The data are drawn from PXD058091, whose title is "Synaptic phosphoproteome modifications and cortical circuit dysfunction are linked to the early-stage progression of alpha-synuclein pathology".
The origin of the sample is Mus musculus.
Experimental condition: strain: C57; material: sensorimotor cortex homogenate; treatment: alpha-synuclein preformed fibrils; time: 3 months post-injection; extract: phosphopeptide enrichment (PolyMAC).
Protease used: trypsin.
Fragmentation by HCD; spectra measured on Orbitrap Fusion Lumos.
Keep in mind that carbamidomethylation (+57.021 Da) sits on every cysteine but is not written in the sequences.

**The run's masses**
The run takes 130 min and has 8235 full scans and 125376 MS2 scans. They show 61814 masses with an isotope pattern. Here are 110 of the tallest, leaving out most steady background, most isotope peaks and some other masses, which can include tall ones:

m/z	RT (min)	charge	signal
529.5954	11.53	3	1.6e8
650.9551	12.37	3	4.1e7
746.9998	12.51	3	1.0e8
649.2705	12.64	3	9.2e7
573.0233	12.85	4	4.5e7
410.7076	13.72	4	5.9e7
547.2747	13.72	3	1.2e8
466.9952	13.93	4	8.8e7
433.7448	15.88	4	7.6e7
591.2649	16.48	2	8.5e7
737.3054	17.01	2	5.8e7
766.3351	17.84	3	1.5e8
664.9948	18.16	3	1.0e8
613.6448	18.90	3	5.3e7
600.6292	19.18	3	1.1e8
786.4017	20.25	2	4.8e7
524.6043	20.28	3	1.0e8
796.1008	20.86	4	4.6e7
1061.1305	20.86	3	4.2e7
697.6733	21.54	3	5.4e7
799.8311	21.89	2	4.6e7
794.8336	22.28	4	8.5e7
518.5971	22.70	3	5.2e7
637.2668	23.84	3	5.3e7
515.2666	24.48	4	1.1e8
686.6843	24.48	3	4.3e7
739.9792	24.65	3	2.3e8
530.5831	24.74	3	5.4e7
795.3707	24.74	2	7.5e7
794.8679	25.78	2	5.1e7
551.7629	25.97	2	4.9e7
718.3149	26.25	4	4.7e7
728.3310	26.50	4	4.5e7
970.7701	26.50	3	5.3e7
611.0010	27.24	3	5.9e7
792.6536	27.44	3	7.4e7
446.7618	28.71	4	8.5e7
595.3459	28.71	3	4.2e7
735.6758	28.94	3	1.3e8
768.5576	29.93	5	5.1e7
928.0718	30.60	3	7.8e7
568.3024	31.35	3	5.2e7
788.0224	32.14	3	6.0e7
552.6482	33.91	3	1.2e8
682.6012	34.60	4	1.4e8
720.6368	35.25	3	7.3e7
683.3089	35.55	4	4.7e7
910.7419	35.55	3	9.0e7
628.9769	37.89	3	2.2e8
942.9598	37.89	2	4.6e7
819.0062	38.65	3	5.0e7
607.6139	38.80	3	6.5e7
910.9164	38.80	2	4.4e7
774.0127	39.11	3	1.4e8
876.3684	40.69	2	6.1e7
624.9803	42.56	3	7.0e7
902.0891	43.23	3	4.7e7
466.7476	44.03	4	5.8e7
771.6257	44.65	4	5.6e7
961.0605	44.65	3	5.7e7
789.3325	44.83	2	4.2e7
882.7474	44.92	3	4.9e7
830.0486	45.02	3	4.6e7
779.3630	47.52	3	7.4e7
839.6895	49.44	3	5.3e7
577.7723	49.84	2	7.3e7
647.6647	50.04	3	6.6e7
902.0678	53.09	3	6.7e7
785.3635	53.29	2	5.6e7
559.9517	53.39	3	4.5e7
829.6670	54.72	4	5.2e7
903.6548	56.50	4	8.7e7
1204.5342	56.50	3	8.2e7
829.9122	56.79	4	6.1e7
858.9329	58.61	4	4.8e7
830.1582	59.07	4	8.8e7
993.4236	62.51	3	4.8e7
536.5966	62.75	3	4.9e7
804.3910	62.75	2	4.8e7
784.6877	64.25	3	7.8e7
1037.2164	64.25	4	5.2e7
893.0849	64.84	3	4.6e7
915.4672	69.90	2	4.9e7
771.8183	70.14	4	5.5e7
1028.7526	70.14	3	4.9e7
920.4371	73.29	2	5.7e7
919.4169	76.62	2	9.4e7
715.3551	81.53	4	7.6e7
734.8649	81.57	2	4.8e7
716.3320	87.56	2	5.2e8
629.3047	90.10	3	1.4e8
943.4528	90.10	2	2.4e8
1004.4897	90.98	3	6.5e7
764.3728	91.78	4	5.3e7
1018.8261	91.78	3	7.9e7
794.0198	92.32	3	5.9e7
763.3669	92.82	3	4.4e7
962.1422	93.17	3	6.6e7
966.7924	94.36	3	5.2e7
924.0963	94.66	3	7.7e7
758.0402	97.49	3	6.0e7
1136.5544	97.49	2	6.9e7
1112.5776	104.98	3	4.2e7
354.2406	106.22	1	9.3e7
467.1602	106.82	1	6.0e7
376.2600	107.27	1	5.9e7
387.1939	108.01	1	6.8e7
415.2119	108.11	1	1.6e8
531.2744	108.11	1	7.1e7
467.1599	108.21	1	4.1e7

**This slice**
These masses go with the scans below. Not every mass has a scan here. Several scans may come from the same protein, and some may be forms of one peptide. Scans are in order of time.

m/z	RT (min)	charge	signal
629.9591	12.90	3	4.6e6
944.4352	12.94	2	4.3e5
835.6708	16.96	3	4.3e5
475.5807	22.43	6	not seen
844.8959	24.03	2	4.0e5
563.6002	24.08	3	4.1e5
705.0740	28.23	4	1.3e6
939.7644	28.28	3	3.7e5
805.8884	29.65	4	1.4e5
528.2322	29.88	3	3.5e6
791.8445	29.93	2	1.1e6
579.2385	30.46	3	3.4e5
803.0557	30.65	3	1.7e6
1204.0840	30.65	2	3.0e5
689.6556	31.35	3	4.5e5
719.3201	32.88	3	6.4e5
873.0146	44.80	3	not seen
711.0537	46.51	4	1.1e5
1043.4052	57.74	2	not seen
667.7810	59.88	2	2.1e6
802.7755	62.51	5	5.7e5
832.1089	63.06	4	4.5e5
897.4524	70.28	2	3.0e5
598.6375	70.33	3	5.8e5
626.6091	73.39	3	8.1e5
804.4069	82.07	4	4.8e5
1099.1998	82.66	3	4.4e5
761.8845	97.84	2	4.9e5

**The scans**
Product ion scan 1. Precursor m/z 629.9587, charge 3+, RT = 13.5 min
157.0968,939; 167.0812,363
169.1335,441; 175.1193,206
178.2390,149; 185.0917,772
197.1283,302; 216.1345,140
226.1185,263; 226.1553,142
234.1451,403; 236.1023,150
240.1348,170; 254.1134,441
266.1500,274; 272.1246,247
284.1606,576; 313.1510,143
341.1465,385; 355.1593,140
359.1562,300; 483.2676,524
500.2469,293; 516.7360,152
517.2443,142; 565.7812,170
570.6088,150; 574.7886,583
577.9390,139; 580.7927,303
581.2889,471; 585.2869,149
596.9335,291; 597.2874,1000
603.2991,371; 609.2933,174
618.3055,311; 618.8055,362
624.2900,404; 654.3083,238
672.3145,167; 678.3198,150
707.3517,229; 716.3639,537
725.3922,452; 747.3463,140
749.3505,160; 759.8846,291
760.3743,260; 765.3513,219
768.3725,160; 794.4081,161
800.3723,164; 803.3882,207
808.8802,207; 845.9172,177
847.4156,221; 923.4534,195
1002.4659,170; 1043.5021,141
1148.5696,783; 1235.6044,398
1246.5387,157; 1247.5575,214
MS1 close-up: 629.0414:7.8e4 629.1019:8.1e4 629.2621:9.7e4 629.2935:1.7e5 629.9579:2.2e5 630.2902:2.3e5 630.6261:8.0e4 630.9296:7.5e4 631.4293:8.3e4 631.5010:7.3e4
Sequences that fit:
#1 PSSSPVSPQES[Phospho]PKHESK (prob. 99%)
From: Sorbin and SH3 domain-containing protein 1 (Sorbs1, Q62417)
Explained peaks:
a2+	157.0968
b2-H2O+	167.0812
int(PV-CO)	169.1335
b2+	185.0917
int(PV)	197.1283
y2-H2O+	216.1345
int(PQ)	226.1185
int(PK)	226.1553
y2+	234.1451
b3-H2O+	254.1134
int(SPV-H2O)	266.1500
b3+	272.1246
int(SPV)	284.1606
int(SPQ)	313.1510
b4-H2O+	341.1465
int(PQE)	355.1593
b4+	359.1562
y4+	500.2469
y10-H3PO4++	574.7886
prec-H3PO4+++	597.2874
y11-H3PO4++	618.3055
y11-H3PO4++ 13C	618.8055
y13-H3PO4++	716.3639
y6+	725.3922
y14-H3PO4++	759.8846
y13++	765.3513
y7-H3PO4+	794.4081
y15-H3PO4++	803.3882
y14++	808.8802
y8-H3PO4+	923.4534
y10-H3PO4+	1148.5696
y11-H3PO4+	1235.6044
y10+	1246.5387

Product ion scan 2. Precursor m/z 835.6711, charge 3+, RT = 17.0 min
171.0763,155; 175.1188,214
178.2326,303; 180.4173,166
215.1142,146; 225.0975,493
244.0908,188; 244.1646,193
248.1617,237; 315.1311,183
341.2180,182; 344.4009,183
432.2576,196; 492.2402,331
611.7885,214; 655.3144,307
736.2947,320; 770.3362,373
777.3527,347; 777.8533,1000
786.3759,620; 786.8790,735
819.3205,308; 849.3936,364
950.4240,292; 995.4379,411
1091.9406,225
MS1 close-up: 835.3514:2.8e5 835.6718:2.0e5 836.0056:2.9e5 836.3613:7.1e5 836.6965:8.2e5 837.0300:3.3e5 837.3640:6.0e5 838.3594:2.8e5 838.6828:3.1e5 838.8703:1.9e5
Sequences that fit:
#1 HSGFSTSDHSTANT[Phospho]PQDYSGNSK (prob. 55%)
#2 HSGFSTSDHS[Phospho]TANTPQDYSGNSK (prob. 20%)
#3 HSGFSTSDHST[Phospho]ANTPQDYSGNSK (prob. 10%)
#4 something unlisted (prob. 15%)
Positional isomers that this scan does not fully resolve.
From: Phosphatidylinositol-3-phosphate phosphatase MTMR7 (Mtmr7, Q9Z2C9)
Explained peaks under the best match:
b2+	225.0975
y5+	492.2402
y6+	655.3144
y7+	770.3362
b8+	819.3205
y9+	995.4379

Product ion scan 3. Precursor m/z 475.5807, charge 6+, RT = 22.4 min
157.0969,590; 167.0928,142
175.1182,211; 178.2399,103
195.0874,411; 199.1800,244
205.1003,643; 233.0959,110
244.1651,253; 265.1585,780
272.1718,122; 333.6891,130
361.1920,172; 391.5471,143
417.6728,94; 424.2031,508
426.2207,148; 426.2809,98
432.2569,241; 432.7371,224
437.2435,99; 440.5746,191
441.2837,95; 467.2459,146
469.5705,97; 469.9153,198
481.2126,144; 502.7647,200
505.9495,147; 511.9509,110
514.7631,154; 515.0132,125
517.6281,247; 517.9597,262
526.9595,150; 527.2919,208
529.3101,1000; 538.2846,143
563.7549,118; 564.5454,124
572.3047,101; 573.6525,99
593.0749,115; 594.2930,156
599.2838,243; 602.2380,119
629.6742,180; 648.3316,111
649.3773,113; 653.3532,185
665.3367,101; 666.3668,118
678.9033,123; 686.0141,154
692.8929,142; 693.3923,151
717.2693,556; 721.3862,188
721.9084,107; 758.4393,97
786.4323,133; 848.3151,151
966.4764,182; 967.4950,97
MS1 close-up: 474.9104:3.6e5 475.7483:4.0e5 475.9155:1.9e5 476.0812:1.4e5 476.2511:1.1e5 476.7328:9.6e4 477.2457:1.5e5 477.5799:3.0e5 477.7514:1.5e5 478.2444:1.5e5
Sequences that fit:
#1 GHSAQIAKPIRPGQHPAAS[Phospho]PTHPGTVR (prob. 98%)
From: Kinesin-1 heavy chain (Kif5b, Q61768)
Explained peaks:
a2+	167.0928
y1+	175.1182
b2+	195.0874
y5++	265.1585
y6++	333.6891
y12+++	424.2031
y4+	432.2569
y8++	432.7371
int(QIAK)	441.2837
y9-H3PO4++	467.2459
b5+	481.2126
y10-H3PO4++	502.7647
b15+++	526.9595
b15+++ 13C	527.2919
y5+	529.3101
y11-H3PO4++	538.2846
b6+	594.2930
int(PIRPGQ)	649.3773
b7+	665.3367
y6+	666.3668
y19+++	686.0141

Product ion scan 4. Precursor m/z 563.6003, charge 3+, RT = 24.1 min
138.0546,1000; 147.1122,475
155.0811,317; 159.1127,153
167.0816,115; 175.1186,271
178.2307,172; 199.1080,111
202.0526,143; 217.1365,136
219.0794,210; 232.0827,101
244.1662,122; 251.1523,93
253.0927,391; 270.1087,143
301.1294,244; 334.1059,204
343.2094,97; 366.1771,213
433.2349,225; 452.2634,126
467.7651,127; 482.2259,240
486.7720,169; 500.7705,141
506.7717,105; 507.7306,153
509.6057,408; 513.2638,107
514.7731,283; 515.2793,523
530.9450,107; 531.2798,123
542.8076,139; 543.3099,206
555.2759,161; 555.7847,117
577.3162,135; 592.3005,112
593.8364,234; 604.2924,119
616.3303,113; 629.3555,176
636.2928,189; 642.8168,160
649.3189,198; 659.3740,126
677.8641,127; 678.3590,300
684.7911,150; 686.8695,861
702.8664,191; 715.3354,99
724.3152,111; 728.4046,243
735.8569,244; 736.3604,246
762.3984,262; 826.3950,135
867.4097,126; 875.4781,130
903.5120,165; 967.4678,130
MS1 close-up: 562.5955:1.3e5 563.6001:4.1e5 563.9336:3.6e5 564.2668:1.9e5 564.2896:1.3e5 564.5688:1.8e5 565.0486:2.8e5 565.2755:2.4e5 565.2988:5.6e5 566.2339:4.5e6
Sequences that fit:
#1 AM[Oxidation]DATLS[Phospho]PTKTETVK (prob. 99%)
From: Microtubule-actin cross-linking factor 1, isoforms 1/2/3/4 (Macf1, Q9QXZ0)
Explained peaks:
y1+	147.1122
b2-CH4SO+	155.0811
b2+	219.0794
b3-CH4SO+	270.1087
b3+	334.1059
y8++	452.2634
y9-H3PO4++	486.7720
y10-H3PO4++	543.3099
b6-CH4SO+	555.2759
y5+	577.3162
y10++	592.3005
y11-H3PO4++	593.8364
y12-H3PO4++	629.3555
y13-H3PO4++	686.8695
y13++	735.8569
y13++ 13C	736.3604
y8+	903.5120

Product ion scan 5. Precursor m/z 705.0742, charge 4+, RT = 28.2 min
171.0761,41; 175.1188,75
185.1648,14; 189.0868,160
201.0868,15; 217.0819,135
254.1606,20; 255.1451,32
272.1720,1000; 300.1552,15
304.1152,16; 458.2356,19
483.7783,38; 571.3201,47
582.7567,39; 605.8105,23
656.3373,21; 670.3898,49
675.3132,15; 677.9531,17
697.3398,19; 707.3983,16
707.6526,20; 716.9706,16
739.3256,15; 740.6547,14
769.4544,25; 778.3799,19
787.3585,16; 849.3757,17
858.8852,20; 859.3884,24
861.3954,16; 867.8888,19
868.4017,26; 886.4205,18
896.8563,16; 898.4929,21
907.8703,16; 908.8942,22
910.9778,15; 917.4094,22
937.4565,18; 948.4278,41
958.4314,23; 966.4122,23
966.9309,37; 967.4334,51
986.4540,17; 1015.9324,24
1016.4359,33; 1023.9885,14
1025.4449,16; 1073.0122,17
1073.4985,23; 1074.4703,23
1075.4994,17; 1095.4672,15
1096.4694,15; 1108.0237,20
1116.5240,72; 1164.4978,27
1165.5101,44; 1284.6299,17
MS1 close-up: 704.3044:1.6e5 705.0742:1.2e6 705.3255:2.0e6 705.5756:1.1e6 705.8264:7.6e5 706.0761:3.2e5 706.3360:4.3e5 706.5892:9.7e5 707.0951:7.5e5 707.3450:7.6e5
Sequences that fit:
#1 SESGTNPREHS[Phospho]PSESEKEVVIADPR (prob. 95%)
From: Transcriptional repressor NF-X1 (Nfx1, B1AY10)
Explained peaks:
y1+	175.1188
a2+	189.0868
b2+	217.0819
y2-H2O+	254.1606
y2-NH3+	255.1451
y2+	272.1720
int(IAD)	300.1552
b3+	304.1152
y4+	458.2356
y5+	571.3201
b11-H3PO4++	582.7567
y6+	670.3898
b14-H3PO4++	739.3256
y7+	769.4544
b21+++	787.3585
b23+++	849.3757
y8+	898.4929
b9+	958.4314
y17-NH3++	986.4540
b19-H3PO4++	1025.4449
y18++	1073.0122
b10+	1095.4672
b10+ 13C	1096.4694
b11-H3PO4+	1164.4978

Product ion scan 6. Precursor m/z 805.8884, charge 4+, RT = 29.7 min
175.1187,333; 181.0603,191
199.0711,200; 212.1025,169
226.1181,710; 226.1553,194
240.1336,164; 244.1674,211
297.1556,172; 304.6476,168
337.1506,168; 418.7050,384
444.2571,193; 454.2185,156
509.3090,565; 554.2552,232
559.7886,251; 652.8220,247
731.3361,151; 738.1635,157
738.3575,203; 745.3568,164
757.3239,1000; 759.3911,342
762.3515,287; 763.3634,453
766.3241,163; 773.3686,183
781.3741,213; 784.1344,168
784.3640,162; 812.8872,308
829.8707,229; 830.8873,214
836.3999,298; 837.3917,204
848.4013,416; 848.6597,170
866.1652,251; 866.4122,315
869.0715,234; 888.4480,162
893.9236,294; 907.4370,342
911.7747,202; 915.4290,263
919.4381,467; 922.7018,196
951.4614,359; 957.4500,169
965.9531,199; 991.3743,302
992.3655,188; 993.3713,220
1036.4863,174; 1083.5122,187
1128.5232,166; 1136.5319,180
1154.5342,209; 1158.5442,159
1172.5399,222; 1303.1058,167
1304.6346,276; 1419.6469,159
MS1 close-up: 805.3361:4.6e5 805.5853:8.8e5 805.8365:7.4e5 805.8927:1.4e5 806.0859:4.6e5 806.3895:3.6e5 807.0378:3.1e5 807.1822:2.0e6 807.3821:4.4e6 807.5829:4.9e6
Sequences that fit:
#1 REHANIDAQSGSQAPNPSTTIS[Phospho]PGKSPPPAK (prob. 15%)
#2 REHANIDAQSGSQAPNPSTTISPGKS[Phospho]PPPAK (prob. 15%)
#3 REHANIDAQS[Phospho]GSQAPNPSTTISPGKSPPPAK (prob. 10%)
#4 REHANIDAQSGS[Phospho]QAPNPSTTISPGKSPPPAK (prob. 10%)
#5 something unlisted (prob. 50%)
Positional isomers that this scan does not fully resolve.
From: NAD-dependent protein deacetylase sirtuin-2 (Sirt2, Q8VDQ8), if the peptide is right
Explained peaks under the best match:
b5++	304.6476
b7++	418.7050
b8++	454.2185
y5+	509.3090
b16-H2O++	829.8707
b7+	836.3999
b8+	907.4370

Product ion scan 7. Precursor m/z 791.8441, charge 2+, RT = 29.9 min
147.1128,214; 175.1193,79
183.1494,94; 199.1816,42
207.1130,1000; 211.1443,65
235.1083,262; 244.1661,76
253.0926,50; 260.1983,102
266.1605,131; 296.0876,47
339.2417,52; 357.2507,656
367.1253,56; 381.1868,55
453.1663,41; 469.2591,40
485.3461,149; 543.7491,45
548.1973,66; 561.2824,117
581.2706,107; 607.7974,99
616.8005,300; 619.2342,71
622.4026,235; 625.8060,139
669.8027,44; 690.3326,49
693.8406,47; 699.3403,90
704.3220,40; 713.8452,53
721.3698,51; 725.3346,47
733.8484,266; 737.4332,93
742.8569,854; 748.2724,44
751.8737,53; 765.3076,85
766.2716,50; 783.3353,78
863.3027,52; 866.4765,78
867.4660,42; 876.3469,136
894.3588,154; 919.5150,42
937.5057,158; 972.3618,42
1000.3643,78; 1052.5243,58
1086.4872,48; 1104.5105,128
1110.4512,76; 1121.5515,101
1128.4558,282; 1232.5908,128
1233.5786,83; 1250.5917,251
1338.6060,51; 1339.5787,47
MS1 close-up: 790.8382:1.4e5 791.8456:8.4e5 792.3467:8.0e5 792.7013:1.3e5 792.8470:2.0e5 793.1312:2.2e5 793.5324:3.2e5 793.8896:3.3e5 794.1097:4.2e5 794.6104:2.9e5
Sequences that fit:
#1 SFES[Phospho]DAEDHKPLK (prob. 99%)
From: a variant or close relative of Neuronal cell adhesion molecule (Nrcam, Q810U4)
Explained peaks:
y1+	147.1128
int(PL-CO)	183.1494
a2+	207.1130
int(PL)	211.1443
b2+	235.1083
int(DH)	253.0926
y2+	260.1983
int(HK)	266.1605
y3-H2O+	339.2417
y3+	357.2507
int(DHK)	381.1868
y8++	469.2591
y4+	485.3461
b5-H3PO4+	548.1973
y10-H3PO4++	561.2824
b6-H3PO4+	619.2342
y5+	622.4026
y11-H3PO4++	625.8060
b12-H3PO4++	669.8027
y12-H3PO4++	699.3403
y6+	737.4332
prec-H3PO4++	742.8569
b7-H3PO4+	748.2724
prec-NH3++	783.3353
b8-H3PO4+	863.3027
y7+	866.4765
y8+	937.5057
b9-H3PO4+	1000.3643
y10-H3PO4+	1121.5515
b10-H3PO4+	1128.4558
y11-H3PO4+	1250.5917
b12-H3PO4+	1338.6060

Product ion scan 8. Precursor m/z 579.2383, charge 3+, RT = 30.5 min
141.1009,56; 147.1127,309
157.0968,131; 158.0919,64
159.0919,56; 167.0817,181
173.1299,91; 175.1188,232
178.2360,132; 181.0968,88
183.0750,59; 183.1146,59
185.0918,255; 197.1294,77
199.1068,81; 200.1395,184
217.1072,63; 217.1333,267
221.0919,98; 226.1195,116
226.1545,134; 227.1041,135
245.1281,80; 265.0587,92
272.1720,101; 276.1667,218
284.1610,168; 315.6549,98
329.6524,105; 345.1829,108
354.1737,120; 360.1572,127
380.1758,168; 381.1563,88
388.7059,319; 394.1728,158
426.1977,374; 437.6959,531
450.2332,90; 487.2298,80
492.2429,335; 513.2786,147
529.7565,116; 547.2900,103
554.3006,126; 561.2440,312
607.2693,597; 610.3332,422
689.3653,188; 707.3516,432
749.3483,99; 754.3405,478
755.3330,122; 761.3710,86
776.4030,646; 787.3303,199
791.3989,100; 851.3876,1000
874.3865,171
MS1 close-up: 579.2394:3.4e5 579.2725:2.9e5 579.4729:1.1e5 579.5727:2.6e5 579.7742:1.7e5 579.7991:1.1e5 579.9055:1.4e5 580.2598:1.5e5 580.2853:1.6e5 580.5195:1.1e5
Sequences that fit:
#1 AKT[Phospho]PT[Phospho]PEPFDSETR (prob. 99%)
From: Nuclear receptor-binding protein 2 (Nrbp2, Q91V36)
Explained peaks:
y1-NH3+	158.0919
y1+	175.1188
b2-NH3+	183.1146
b2+	200.1395
y2+	276.1667
b6-H3PO4++	329.6524
int(PFD)	360.1572
b3+	381.1563
b7-H3PO4++	394.1728
y7++	426.1977
y4+	492.2429
b5-H3PO4+	561.2440
y5+	607.2693
y6+	754.3405
b7-H3PO4+	787.3303
y7+	851.3876

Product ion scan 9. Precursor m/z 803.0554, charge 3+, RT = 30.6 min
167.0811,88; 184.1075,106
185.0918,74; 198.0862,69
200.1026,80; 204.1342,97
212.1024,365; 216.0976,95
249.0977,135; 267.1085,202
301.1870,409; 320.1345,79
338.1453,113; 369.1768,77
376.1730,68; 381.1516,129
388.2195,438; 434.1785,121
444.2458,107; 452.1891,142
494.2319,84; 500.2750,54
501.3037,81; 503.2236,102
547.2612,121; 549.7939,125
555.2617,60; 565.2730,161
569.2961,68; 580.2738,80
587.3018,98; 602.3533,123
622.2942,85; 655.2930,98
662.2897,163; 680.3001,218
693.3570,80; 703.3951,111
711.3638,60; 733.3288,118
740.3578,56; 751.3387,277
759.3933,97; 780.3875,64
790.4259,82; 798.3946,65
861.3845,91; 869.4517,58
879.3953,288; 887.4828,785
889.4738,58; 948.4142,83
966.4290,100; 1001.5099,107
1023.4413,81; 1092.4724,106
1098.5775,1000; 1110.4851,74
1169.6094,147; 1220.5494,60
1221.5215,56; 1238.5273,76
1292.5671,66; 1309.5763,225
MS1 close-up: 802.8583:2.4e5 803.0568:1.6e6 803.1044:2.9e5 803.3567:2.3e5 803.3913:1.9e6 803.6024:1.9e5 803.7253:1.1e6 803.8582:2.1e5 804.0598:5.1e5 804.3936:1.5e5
Sequences that fit:
#1 EHANIDAQSGSQAPNPSTTISPGK (prob. 99%)
From: NAD-dependent protein deacetylase sirtuin-2 (Sirt2, Q8VDQ8)
Explained peaks:
int(PS-H2O)	167.0811
int(PN-CO)	184.1075
int(PS)	185.0918
int(QS-H2O)	198.0862
int(AQ)	200.1026
y2+	204.1342
int(PN)	212.1024
int(QS)	216.0976
b2-H2O+	249.0977
b2+	267.1085
y3+	301.1870
b3-H2O+	320.1345
b3+	338.1453
b7++	376.1730
y4+	388.2195
b4-H2O+	434.1785
y9++	444.2458
b4+	452.1891
int(PSTTI)	500.2750
y5+	501.3037
b10-H2O++	503.2236
b5-H2O+	547.2612
y11++	549.7939
b5+	565.2730
int(PSTTIS)	587.3018
y6+	602.3533
b13++	655.2930
b6-H2O+	662.2897
b6+	680.3001
y7+	703.3951
b7-H2O+	733.3288
b7+	751.3387
y8+	790.4259
b8-H2O+	861.3845
b8+	879.3953
y9+	887.4828
b9-H2O+	948.4142
b9+	966.4290
b10+	1023.4413
b11-H2O+	1092.4724
y11+	1098.5775
b11+	1110.4851
y12+	1169.6094
b12-NH3+	1221.5215
b12+	1238.5273
b13+	1309.5763

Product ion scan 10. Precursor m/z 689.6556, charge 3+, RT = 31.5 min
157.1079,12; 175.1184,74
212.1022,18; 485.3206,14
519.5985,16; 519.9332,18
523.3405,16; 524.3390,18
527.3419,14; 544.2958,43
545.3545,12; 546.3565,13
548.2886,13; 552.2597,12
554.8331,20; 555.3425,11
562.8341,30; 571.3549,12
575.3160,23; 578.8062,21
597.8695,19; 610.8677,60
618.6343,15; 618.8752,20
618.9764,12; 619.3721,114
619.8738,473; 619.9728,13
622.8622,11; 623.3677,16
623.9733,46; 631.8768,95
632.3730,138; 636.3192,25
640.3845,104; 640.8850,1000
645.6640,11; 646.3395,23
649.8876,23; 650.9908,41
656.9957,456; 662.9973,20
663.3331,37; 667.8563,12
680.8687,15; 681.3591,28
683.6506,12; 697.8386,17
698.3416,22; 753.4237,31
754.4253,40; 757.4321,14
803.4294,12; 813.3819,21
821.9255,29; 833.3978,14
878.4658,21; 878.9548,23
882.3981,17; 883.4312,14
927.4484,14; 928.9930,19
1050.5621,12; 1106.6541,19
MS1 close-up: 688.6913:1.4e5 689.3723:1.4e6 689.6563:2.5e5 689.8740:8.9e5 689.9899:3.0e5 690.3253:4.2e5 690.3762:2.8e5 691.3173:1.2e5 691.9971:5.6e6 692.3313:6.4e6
Sequences that fit:
#1 VPTDREDS[Phospho]QRIDELSAR (prob. 90%)
From: Semaphorin-4D (Sema4d, O09126)
Explained peaks:
y1-H2O+	157.1079
y1+	175.1184
y9++	544.2958
y5+	575.3160
y10-H3PO4++	578.8062
y11-H3PO4++	636.3192
prec-H3PO4+++	656.9957
prec-H2O+++	683.6506
b12-H3PO4++	697.8386
b6+	698.3416
y7+	803.4294
b7+	813.3819
b8-H3PO4+	882.3981

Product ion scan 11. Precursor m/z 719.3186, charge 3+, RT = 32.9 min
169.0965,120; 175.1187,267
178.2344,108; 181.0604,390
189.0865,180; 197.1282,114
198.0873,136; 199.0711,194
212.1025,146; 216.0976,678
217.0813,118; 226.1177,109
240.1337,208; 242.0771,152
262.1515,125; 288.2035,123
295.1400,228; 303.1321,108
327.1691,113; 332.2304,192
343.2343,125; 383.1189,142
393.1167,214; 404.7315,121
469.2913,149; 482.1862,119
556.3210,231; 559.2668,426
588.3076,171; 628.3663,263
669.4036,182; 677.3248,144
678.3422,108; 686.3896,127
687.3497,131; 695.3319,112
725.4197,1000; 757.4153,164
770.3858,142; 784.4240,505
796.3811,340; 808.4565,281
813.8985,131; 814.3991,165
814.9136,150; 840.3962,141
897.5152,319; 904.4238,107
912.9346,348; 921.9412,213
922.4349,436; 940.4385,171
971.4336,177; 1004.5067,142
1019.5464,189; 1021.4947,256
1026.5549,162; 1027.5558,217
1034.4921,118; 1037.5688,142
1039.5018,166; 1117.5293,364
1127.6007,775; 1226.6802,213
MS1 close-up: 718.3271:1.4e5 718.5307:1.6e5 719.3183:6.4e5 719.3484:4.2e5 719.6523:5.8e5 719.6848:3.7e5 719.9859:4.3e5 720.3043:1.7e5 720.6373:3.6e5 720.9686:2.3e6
Sequences that fit:
#1 SQSESS[Phospho]DEVTELDLSHGKK (prob. 85%)
#2 SQSES[Phospho]SDEVTELDLSHGKK (prob. 15%)
Positional isomers that this scan does not fully resolve.
From: C2 domain-containing protein 5 (C2cd5, Q7TPS5)
Explained peaks under the best match:
b2-H2O+	198.0873
b2-NH3+	199.0711
b2+	216.0976
b3+	303.1321
y3+	332.2304
y4+	469.2913
y5+	556.3210
y6+	669.4036
y14-H3PO4++	770.3858
y7+	784.4240
y15-H3PO4++	813.8985
y15-H3PO4++ 13C	814.3991
y8+	897.5152
y17-H3PO4++	921.9412
y17-H3PO4++ 13C	922.4349
y9+	1026.5549
y10+	1127.6007
y11+	1226.6802

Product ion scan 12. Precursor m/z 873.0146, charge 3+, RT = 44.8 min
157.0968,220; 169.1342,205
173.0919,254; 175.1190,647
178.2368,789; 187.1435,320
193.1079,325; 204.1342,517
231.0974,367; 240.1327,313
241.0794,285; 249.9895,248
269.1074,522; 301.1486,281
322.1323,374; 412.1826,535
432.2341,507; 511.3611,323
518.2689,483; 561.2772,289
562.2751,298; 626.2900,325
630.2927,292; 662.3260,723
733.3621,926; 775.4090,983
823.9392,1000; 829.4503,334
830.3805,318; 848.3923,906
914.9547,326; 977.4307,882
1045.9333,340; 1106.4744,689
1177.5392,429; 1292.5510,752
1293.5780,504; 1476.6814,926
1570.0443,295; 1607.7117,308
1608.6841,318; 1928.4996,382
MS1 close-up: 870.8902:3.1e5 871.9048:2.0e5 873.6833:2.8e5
Sequences that fit:
#1 GAATEPSQEGS[Phospho]TEGEEEDATEAWR (prob. 45%)
#2 GAATEPS[Phospho]QEGSTEGEEEDATEAWR (prob. 25%)
#3 GAATEPSQEGST[Phospho]EGEEEDATEAWR (prob. 15%)
#4 GAAT[Phospho]EPSQEGSTEGEEEDATEAWR (prob. 5%)
Positional isomers that this scan does not fully resolve.
From: Vacuolar fusion protein MON1 homolog A (Mon1a, Q6PDG8)
Explained peaks under the best match:
y1+	175.1190
b4+	301.1486
b5-H2O+	412.1826
y3+	432.2341
y4+	561.2772
y5+	662.3260
y6+	733.3621
y7-H2O+	830.3805
y7+	848.3923
y8+	977.4307
y9+	1106.4744

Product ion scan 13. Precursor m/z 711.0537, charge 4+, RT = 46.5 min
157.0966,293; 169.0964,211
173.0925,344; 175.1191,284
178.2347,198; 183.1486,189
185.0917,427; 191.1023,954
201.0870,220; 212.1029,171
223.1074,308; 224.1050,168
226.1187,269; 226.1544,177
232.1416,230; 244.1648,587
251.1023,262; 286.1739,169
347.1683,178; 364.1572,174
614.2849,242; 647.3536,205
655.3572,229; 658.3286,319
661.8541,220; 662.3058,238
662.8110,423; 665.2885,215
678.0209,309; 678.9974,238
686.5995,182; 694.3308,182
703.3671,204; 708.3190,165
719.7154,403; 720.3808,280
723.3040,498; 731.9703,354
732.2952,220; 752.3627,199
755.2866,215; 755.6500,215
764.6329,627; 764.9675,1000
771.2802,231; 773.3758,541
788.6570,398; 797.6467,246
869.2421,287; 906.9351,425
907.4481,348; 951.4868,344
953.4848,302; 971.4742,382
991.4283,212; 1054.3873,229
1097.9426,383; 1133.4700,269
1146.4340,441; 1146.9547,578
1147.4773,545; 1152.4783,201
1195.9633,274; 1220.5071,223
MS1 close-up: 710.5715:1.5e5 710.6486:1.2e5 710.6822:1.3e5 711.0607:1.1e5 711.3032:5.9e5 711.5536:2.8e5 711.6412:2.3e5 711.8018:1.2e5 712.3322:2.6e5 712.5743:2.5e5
Sequences that fit:
#1 SPSGGEHAPS[Phospho]EDSGKDRDSDEAVFLTA (prob. 45%)
#2 SPSGGEHAPSEDS[Phospho]GKDRDSDEAVFLTA (prob. 30%)
#3 SPSGGEHAPSEDSGKDRDS[Phospho]DEAVFLTA (prob. 10%)
Positional isomers that this scan does not fully resolve.
From: Phosphatidylinositol-3-phosphate phosphatase MTMR7 (Mtmr7, Q9Z2C9)
Explained peaks under the best match:
a2+	157.0966
y2-H2O+	173.0925
b2+	185.0917
y2+	191.1023
y3-H2O+	286.1739
b8+	723.3040
b22+++	764.6329
b22+++ 13C	764.9675
b23+++	797.6467
b22++	1146.4340
b23++	1195.9633
b24-H3PO4++	1220.5071

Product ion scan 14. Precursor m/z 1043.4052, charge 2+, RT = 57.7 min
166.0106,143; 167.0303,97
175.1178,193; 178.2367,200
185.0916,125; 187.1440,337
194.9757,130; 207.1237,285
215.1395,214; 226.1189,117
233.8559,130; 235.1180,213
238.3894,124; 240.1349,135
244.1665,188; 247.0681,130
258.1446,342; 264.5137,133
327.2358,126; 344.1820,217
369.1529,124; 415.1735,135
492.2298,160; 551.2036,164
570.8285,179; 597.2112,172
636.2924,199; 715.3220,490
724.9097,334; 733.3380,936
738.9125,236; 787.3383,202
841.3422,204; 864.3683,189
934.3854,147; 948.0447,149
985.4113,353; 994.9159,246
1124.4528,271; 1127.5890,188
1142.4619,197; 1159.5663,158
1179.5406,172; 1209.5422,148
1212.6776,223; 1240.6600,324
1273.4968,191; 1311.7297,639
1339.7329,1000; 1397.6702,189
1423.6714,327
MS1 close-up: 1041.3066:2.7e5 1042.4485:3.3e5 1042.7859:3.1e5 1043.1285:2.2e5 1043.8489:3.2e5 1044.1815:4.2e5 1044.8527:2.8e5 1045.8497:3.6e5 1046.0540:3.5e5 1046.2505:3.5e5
Sequences that fit:
#1 [Gln->pyro-Glu]-QSS[Phospho]FPHCSDLMPSGSEEK (prob. 45%)
#2 [Gln->pyro-Glu]-QS[Phospho]SFPHCSDLMPSGSEEK (prob. 45%)
#3 something unlisted (prob. 10%)
Positional isomers that this scan does not fully resolve.
From: Potassium voltage-gated channel subfamily A member 4 (Kcna4, Q61423)
Explained peaks under the best match:
y2-H2O+	258.1446
y4+	492.2298
int(PHCSD)	597.2112
y6+	636.2924
y7-H2O+	715.3220
y7+	733.3380
y14++	787.3383
y8+	864.3683
b10-H3PO4+	1124.4528
y11+	1179.5406

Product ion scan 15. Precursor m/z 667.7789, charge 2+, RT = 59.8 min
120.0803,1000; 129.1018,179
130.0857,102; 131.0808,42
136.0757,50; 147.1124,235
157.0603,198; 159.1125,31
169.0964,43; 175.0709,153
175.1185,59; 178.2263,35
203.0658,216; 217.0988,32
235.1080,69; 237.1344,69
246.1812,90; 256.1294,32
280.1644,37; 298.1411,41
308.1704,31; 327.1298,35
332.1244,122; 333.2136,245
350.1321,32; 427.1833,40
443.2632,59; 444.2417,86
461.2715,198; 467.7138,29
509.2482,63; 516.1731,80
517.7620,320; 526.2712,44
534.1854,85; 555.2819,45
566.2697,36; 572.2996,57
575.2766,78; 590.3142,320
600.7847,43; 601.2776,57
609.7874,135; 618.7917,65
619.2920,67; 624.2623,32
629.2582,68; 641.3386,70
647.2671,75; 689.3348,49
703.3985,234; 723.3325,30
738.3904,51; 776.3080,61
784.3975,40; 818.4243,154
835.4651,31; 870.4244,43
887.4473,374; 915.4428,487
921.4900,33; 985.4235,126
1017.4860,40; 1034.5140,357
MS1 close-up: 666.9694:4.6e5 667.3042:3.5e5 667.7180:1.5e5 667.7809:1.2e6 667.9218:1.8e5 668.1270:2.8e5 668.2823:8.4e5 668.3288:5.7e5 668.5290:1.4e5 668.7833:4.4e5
Sequences that fit:
#1 SDFS[Phospho]DLEQSVK (prob. 99%)
From: Semaphorin-4D (Sema4d, O09126)
Explained peaks:
imm(F)	120.0803
y1-H2O+	129.1018
y1-NH3+	130.0857
y1+	147.1124
a2+	175.0709
b2+	203.0658
y2+	246.1812
b3-H2O+	332.1244
y3+	333.2136
b3+	350.1321
y4-H2O+	443.2632
y4-NH3+	444.2417
y4+	461.2715
y9-H3PO4++	517.7620
b5-H3PO4+	534.1854
y5-H2O+	572.2996
y10-H3PO4++	575.2766
y5+	590.3142
prec-H3PO4++	618.7917
prec-H3PO4++ 13C	619.2920
y10++	624.2623
b6-H3PO4+	647.2671
y6+	703.3985
b7-H3PO4+	776.3080
y7+	818.4243
y8-H3PO4+	887.4473
y8+	985.4235
y9-H3PO4+	1034.5140

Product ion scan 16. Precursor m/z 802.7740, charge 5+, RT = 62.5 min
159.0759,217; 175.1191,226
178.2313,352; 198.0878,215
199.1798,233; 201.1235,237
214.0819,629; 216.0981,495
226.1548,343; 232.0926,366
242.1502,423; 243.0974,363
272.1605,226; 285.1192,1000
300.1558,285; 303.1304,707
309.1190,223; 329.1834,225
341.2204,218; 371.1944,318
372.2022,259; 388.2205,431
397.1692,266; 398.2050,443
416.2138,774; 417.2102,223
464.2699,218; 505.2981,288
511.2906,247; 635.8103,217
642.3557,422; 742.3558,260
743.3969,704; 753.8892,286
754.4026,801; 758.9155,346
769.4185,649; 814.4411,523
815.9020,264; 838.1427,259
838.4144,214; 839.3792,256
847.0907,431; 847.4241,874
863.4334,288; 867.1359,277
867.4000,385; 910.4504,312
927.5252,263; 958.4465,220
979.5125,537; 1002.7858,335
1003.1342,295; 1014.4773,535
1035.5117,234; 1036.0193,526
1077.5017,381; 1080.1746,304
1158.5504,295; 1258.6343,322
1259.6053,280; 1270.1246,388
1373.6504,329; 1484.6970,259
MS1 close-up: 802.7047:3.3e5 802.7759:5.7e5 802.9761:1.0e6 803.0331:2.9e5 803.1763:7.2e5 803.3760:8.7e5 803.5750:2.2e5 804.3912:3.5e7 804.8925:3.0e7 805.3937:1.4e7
Sequences that fit:
#1 SGSALLQSQS[Phospho]STEDPKDEPTELKQDSEDLATHSSALK (prob. 25%)
#2 SGSALLQS[Phospho]QSSTEDPKDEPTELKQDSEDLATHSSALK (prob. 25%)
#3 SGSALLQSQSS[Phospho]TEDPKDEPTELKQDSEDLATHSSALK (prob. 25%)
#4 SGSALLQSQSST[Phospho]EDPKDEPTELKQDSEDLATHSSALK (prob. 10%)
Positional isomers that this scan does not fully resolve.
From: E3 ubiquitin-protein ligase BRE1A (Rnf20, Q5DTM8)
Explained peaks under the best match:
int(SA)	159.0759
int(QS-H2O)	198.0878
y4-NH3++	201.1235
b3-H2O+	214.0819
int(QS)	216.0981
int(PK)	226.1548
b3+	232.0926
int(LQ)	242.1502
int(SAL)	272.1605
b4-H2O+	285.1192
int(DLA)	300.1558
b4+	303.1304
int(LQS)	329.1834
y7++	372.2022
a5+	388.2205
b5-H2O+	398.2050
b5+	416.2138
y9++	464.2699
y5+	505.2981
b6-H2O+	511.2906
y6+	642.3557
y14-H2O++	742.3558
y7+	743.3969
y8+	814.4411
y23+++	847.0907
y23+++ 13C	847.4241
y16-NH3++	863.4334
y9+	927.5252
y19++	1035.5117
y19++ 13C	1036.0193
y12+	1258.6343
y23++	1270.1246
y13+	1373.6504
y14-NH3+	1484.6970

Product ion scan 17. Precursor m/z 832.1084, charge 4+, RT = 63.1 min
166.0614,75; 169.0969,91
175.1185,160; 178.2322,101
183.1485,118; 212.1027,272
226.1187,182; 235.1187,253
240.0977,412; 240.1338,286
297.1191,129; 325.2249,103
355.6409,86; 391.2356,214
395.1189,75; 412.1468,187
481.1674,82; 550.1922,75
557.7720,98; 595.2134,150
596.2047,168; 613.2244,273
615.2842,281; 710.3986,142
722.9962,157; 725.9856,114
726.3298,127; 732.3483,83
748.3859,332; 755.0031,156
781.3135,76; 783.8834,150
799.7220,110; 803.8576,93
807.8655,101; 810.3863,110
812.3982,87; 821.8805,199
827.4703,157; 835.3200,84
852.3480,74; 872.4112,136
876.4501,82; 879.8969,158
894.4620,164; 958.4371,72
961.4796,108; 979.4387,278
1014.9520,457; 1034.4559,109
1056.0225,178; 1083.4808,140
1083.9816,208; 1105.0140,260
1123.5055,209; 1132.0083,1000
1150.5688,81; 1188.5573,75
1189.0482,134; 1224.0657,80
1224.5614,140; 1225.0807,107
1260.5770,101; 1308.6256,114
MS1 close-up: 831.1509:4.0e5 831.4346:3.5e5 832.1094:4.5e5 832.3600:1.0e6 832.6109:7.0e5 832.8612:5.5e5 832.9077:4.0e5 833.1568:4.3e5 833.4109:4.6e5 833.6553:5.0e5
Sequences that fit:
#1 [Acetyl]-S[Phospho]QGDSNPAAIPHAAEDIQGDDRWMSQHNR (prob. 98%)
From: Platelet-activating factor acetylhydrolase IB subunit alpha2 (Pafah1b2, Q61206)
Explained peaks:
int(PA)	169.0969
y1+	175.1185
int(NP)	212.1027
int(PH)	235.1187
b2-H3PO4+	240.0977
int(PAA)	240.1338
b3-H3PO4+	297.1191
b4-H3PO4+	412.1468
y8++	557.7720
b6-H3PO4+	613.2244
y9++	615.2842
y19+++	755.0031
b8-H3PO4+	781.3135
y13++	821.8805
b9-H3PO4+	852.3480
y23+++	872.4112
y7+	958.4371
y16++	979.4387
y17++	1014.9520
y18++	1083.4808
y18++ 13C	1083.9816
y19-NH3++	1123.5055
y19++	1132.0083
y20++	1188.5573
y21++	1224.0657
y21++ 13C	1224.5614

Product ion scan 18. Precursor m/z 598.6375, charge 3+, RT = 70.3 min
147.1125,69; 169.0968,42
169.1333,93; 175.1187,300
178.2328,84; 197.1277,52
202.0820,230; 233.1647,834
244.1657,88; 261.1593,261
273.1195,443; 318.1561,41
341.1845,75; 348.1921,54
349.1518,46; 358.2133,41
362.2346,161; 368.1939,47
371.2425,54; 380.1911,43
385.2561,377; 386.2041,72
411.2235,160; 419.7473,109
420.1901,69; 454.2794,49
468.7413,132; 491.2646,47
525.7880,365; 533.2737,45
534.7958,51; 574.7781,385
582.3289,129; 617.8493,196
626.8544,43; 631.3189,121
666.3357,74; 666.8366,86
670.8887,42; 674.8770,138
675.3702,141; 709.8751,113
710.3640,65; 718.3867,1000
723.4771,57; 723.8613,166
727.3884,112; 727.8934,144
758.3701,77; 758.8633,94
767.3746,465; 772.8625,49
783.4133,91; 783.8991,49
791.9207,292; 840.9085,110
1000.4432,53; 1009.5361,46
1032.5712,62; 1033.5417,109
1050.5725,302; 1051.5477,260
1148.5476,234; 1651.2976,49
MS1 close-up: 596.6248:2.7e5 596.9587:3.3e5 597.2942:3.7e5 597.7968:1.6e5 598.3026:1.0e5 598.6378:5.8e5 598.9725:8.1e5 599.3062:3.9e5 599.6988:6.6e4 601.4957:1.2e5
Sequences that fit:
#1 IFSNALPDDLRS[Phospho]PIR (prob. 99%)
From: Nuclear receptor-binding protein 2 (Nrbp2, Q91V36)
Explained peaks:
y1+	175.1187
int(SN)	202.0820
a2+	233.1647
b2+	261.1593
int(SNA)	273.1195
b3+	348.1921
int(FSN)	349.1518
y6-H3PO4++	362.2346
y3+	385.2561
int(SNAL)	386.2041
y6++	411.2235
y7-H3PO4++	419.7473
int(FSNA)	420.1901
y4-H3PO4+	454.2794
y7++	468.7413
y9-H3PO4++	525.7880
b5+	533.2737
y9++	574.7781
y10-H3PO4++	582.3289
y11-H3PO4++	617.8493
y10++	631.3189
y11++	666.8366
y12-H3PO4++	674.8770
y13-H3PO4++	718.3867
y12++	723.8613
y13-H2O++	758.3701
y13-NH3++	758.8633
y13++	767.3746
y14-H3PO4++	791.9207
y14++	840.9085
y9-H3PO4+	1050.5725
y9+	1148.5476

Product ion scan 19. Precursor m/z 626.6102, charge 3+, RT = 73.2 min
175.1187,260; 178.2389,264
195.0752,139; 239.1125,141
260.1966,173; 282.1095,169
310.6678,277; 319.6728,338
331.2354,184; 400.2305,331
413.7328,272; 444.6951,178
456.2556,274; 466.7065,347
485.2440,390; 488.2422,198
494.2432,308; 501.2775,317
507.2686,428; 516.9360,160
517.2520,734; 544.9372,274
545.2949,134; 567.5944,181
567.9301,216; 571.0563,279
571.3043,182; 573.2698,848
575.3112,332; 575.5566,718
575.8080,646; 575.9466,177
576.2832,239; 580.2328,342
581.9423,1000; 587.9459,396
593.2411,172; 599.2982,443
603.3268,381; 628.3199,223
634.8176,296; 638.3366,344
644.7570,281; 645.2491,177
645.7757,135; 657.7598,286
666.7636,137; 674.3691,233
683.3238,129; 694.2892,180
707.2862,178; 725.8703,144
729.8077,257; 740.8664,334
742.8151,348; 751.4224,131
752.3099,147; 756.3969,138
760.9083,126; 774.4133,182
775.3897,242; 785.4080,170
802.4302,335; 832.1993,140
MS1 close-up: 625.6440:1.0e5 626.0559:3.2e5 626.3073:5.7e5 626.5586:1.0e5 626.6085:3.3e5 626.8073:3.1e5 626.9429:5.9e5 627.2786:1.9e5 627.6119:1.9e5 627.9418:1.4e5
Sequences that fit: no reliable match

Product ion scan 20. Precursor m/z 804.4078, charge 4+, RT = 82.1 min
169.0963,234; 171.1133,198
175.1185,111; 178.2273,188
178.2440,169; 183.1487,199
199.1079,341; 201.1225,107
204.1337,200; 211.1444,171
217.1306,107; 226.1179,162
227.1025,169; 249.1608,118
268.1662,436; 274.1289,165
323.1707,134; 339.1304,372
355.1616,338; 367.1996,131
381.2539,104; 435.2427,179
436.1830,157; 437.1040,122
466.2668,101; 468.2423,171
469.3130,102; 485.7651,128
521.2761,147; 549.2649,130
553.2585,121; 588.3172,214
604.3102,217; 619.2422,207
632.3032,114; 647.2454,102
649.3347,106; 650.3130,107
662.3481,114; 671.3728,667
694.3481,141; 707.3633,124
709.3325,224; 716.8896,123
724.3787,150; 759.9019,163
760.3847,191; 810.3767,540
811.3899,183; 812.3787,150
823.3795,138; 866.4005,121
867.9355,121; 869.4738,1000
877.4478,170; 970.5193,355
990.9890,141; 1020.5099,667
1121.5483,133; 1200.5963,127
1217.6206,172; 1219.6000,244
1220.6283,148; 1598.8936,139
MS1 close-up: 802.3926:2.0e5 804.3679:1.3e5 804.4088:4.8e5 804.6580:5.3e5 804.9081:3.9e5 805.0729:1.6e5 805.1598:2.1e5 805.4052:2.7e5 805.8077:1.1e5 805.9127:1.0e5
Sequences that fit:
#1 GDLSQHATPLPT[Phospho]PAVLPGDSPITPTPEQIGK (prob. 50%)
#2 GDLSQHATPLPTPAVLPGDS[Phospho]PITPTPEQIGK (prob. 40%)
Positional isomers that this scan does not fully resolve.
From: Target of Myb1 membrane trafficking protein (Tom1, O88746)
Explained peaks under the best match:
y2+	204.1337
int(PAV)	268.1662
b7++	355.1616
y8++	435.2427
int(PEQI)	468.2423
y9++	485.7651
int(PTPEQ)	553.2585
b13-H3PO4++	649.3347
y6+	671.3728
b7+	709.3325
y15-H2O++	759.9019
y15-NH3++	760.3847
b8+	810.3767
y8+	869.4738
y9+	970.5193
b10+	1020.5099
b12-H3PO4+	1200.5963

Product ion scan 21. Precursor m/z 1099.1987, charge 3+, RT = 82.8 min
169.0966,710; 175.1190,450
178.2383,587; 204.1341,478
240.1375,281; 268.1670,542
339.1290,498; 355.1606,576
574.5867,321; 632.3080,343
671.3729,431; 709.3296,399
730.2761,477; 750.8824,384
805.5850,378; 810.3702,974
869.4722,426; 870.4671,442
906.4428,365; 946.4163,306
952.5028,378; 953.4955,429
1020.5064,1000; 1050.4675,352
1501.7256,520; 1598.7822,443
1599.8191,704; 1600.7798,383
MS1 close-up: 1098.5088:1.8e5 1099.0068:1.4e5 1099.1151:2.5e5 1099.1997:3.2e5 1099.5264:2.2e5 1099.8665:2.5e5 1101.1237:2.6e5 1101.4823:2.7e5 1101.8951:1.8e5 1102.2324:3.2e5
Sequences that fit:
#1 GDLSQHATPLPTPAVLPGDS[Phospho]PIT[Phospho]PTPEQIGK isolated at M+1 (prob. 25%)
#2 GDLSQHATPLPT[Phospho]PAVLPGDSPIT[Phospho]PTPEQIGK isolated at M+1 (prob. 25%)
#3 something unlisted (prob. 50%)
Positional isomers that this scan does not fully resolve.
From: Target of Myb1 membrane trafficking protein (Tom1, O88746), if the peptide is right
Explained peaks under the best match:
y2+	204.1341
int(PAV)	268.1670
b7++	355.1606
y6+	671.3729
b7+	709.3296
b8+	810.3702
y8+	869.4722
y17-NH3++	946.4163
y9-H3PO4+	952.5028
b10+	1020.5064
y9+	1050.4675

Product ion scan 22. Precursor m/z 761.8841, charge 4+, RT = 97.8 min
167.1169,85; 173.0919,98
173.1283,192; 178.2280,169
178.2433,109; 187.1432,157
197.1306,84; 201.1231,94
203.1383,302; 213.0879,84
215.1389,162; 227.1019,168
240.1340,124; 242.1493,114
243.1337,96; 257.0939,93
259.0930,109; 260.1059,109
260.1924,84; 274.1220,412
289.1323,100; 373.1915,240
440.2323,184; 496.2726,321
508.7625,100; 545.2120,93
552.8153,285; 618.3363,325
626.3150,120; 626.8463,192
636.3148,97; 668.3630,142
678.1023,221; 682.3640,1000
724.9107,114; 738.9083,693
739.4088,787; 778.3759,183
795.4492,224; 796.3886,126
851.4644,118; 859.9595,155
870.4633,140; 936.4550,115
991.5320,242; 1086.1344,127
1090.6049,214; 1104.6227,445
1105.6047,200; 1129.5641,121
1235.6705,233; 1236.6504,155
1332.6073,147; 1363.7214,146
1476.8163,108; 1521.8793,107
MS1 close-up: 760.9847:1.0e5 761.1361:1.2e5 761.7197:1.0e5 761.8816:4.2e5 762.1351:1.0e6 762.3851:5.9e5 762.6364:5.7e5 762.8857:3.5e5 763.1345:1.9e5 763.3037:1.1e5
Sequences that fit:
#1 ICKPLHELIMQLLEET[Phospho]PEEKQTTIA (prob. 85%)
#2 something unlisted (prob. 15%)
From: Platelet-activating factor acetylhydrolase IB subunit alpha2 (Pafah1b2, Q61206)
Explained peaks:
int(TI-CO)	187.1432
y2+	203.1383
int(TI)	215.1389
int(PE)	227.1019
int(QL)	242.1493
int(EL)	243.1337
int(EE)	259.0930
int(MQ)	260.1059
b2+	274.1220
int(CK)	289.1323
int(IMQ)	373.1915
b8++	496.2726
y9++	508.7625
b9++	552.8153
b10++	618.3363
b11++	682.3640
b12++	738.9083
b12++ 13C	739.4088
b13++	795.4492
b14-NH3++	851.4644
b14++	859.9595
b8+	991.5320
b9+	1104.6227
b10+	1235.6705
b11+	1363.7214
b12+	1476.8163

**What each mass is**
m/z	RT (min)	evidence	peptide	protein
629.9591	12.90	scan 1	PSSSPVSPQES[Phospho]PKHESK	Sorbs1
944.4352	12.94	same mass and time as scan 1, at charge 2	PSSSPVSPQES[Phospho]PKHESK	Sorbs1
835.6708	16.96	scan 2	HSGFSTSDHSTANT[Phospho]PQDYSGNSK (site uncertain)	Mtmr7
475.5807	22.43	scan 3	GHSAQIAKPIRPGQHPAAS[Phospho]PTHPGTVR	Kif5b
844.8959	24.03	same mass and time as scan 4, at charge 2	AM[Oxidation]DATLS[Phospho]PTKTETVK	Macf1
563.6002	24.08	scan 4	AM[Oxidation]DATLS[Phospho]PTKTETVK	Macf1
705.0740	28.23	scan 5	SESGTNPREHS[Phospho]PSESEKEVVIADPR	Nfx1
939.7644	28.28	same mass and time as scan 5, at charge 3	SESGTNPREHS[Phospho]PSESEKEVVIADPR	Nfx1
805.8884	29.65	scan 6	REHANIDAQSGSQAPNPSTTIS[Phospho]PGKSPPPAK (only a guess)	Sirt2, if the peptide is right
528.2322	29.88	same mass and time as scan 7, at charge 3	SFES[Phospho]DAEDHKPLK	a variant or close relative of Nrcam
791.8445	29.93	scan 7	SFES[Phospho]DAEDHKPLK	a variant or close relative of Nrcam
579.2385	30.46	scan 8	AKT[Phospho]PT[Phospho]PEPFDSETR	Nrbp2
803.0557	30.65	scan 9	EHANIDAQSGSQAPNPSTTISPGK	Sirt2
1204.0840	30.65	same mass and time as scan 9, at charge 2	EHANIDAQSGSQAPNPSTTISPGK	Sirt2
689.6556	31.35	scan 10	VPTDREDS[Phospho]QRIDELSAR	Sema4d
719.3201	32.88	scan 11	SQSESS[Phospho]DEVTELDLSHGKK (site uncertain)	C2cd5
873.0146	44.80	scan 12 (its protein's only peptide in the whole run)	GAATEPSQEGS[Phospho]TEGEEEDATEAWR (site uncertain)	Mon1a (rests on one peptide)
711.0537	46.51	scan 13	SPSGGEHAPS[Phospho]EDSGKDRDSDEAVFLTA (site uncertain)	Mtmr7
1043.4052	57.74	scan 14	[Gln->pyro-Glu]-QSS[Phospho]FPHCSDLMPSGSEEK (site uncertain)	Kcna4
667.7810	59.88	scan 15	SDFS[Phospho]DLEQSVK	Sema4d
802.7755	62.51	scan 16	SGSALLQSQS[Phospho]STEDPKDEPTELKQDSEDLATHSSALK (site uncertain)	Rnf20
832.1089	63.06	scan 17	[Acetyl]-S[Phospho]QGDSNPAAIPHAAEDIQGDDRWMSQHNR	Pafah1b2
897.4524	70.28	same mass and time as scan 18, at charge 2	IFSNALPDDLRS[Phospho]PIR	Nrbp2
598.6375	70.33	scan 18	IFSNALPDDLRS[Phospho]PIR	Nrbp2
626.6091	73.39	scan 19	unlabelled	-
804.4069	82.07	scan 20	GDLSQHATPLPT[Phospho]PAVLPGDSPITPTPEQIGK (site uncertain)	Tom1
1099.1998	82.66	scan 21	GDLSQHATPLPTPAVLPGDS[Phospho]PIT[Phospho]PTPEQIGK isolated at M+1 (only a guess)	Tom1, if the peptide is right
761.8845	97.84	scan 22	ICKPLHELIMQLLEET[Phospho]PEEKQTTIA	Pafah1b2

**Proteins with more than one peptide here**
- Scans 2 and 13: 2 peptides of Phosphatidylinositol-3-phosphate phosphatase MTMR7 (Mtmr7, Q9Z2C9). These scans cover residues 565-587 and 634-660 of its 660 residues.
- Scans 8 and 18: 2 peptides of Nuclear receptor-binding protein 2 (Nrbp2, Q91V36). These scans cover residues 196-210 and 405-418 of its 499 residues.
- Scans 10 and 15: 2 peptides of Semaphorin-4D (Sema4d, O09126). These scans cover residues 779-789 and 825-841 of its 861 residues.
- Scans 17 and 22: 2 peptides of Platelet-activating factor acetylhydrolase IB subunit alpha2 (Pafah1b2, Q61206). These scans cover residues 2-30 and 205-229 of its 229 residues.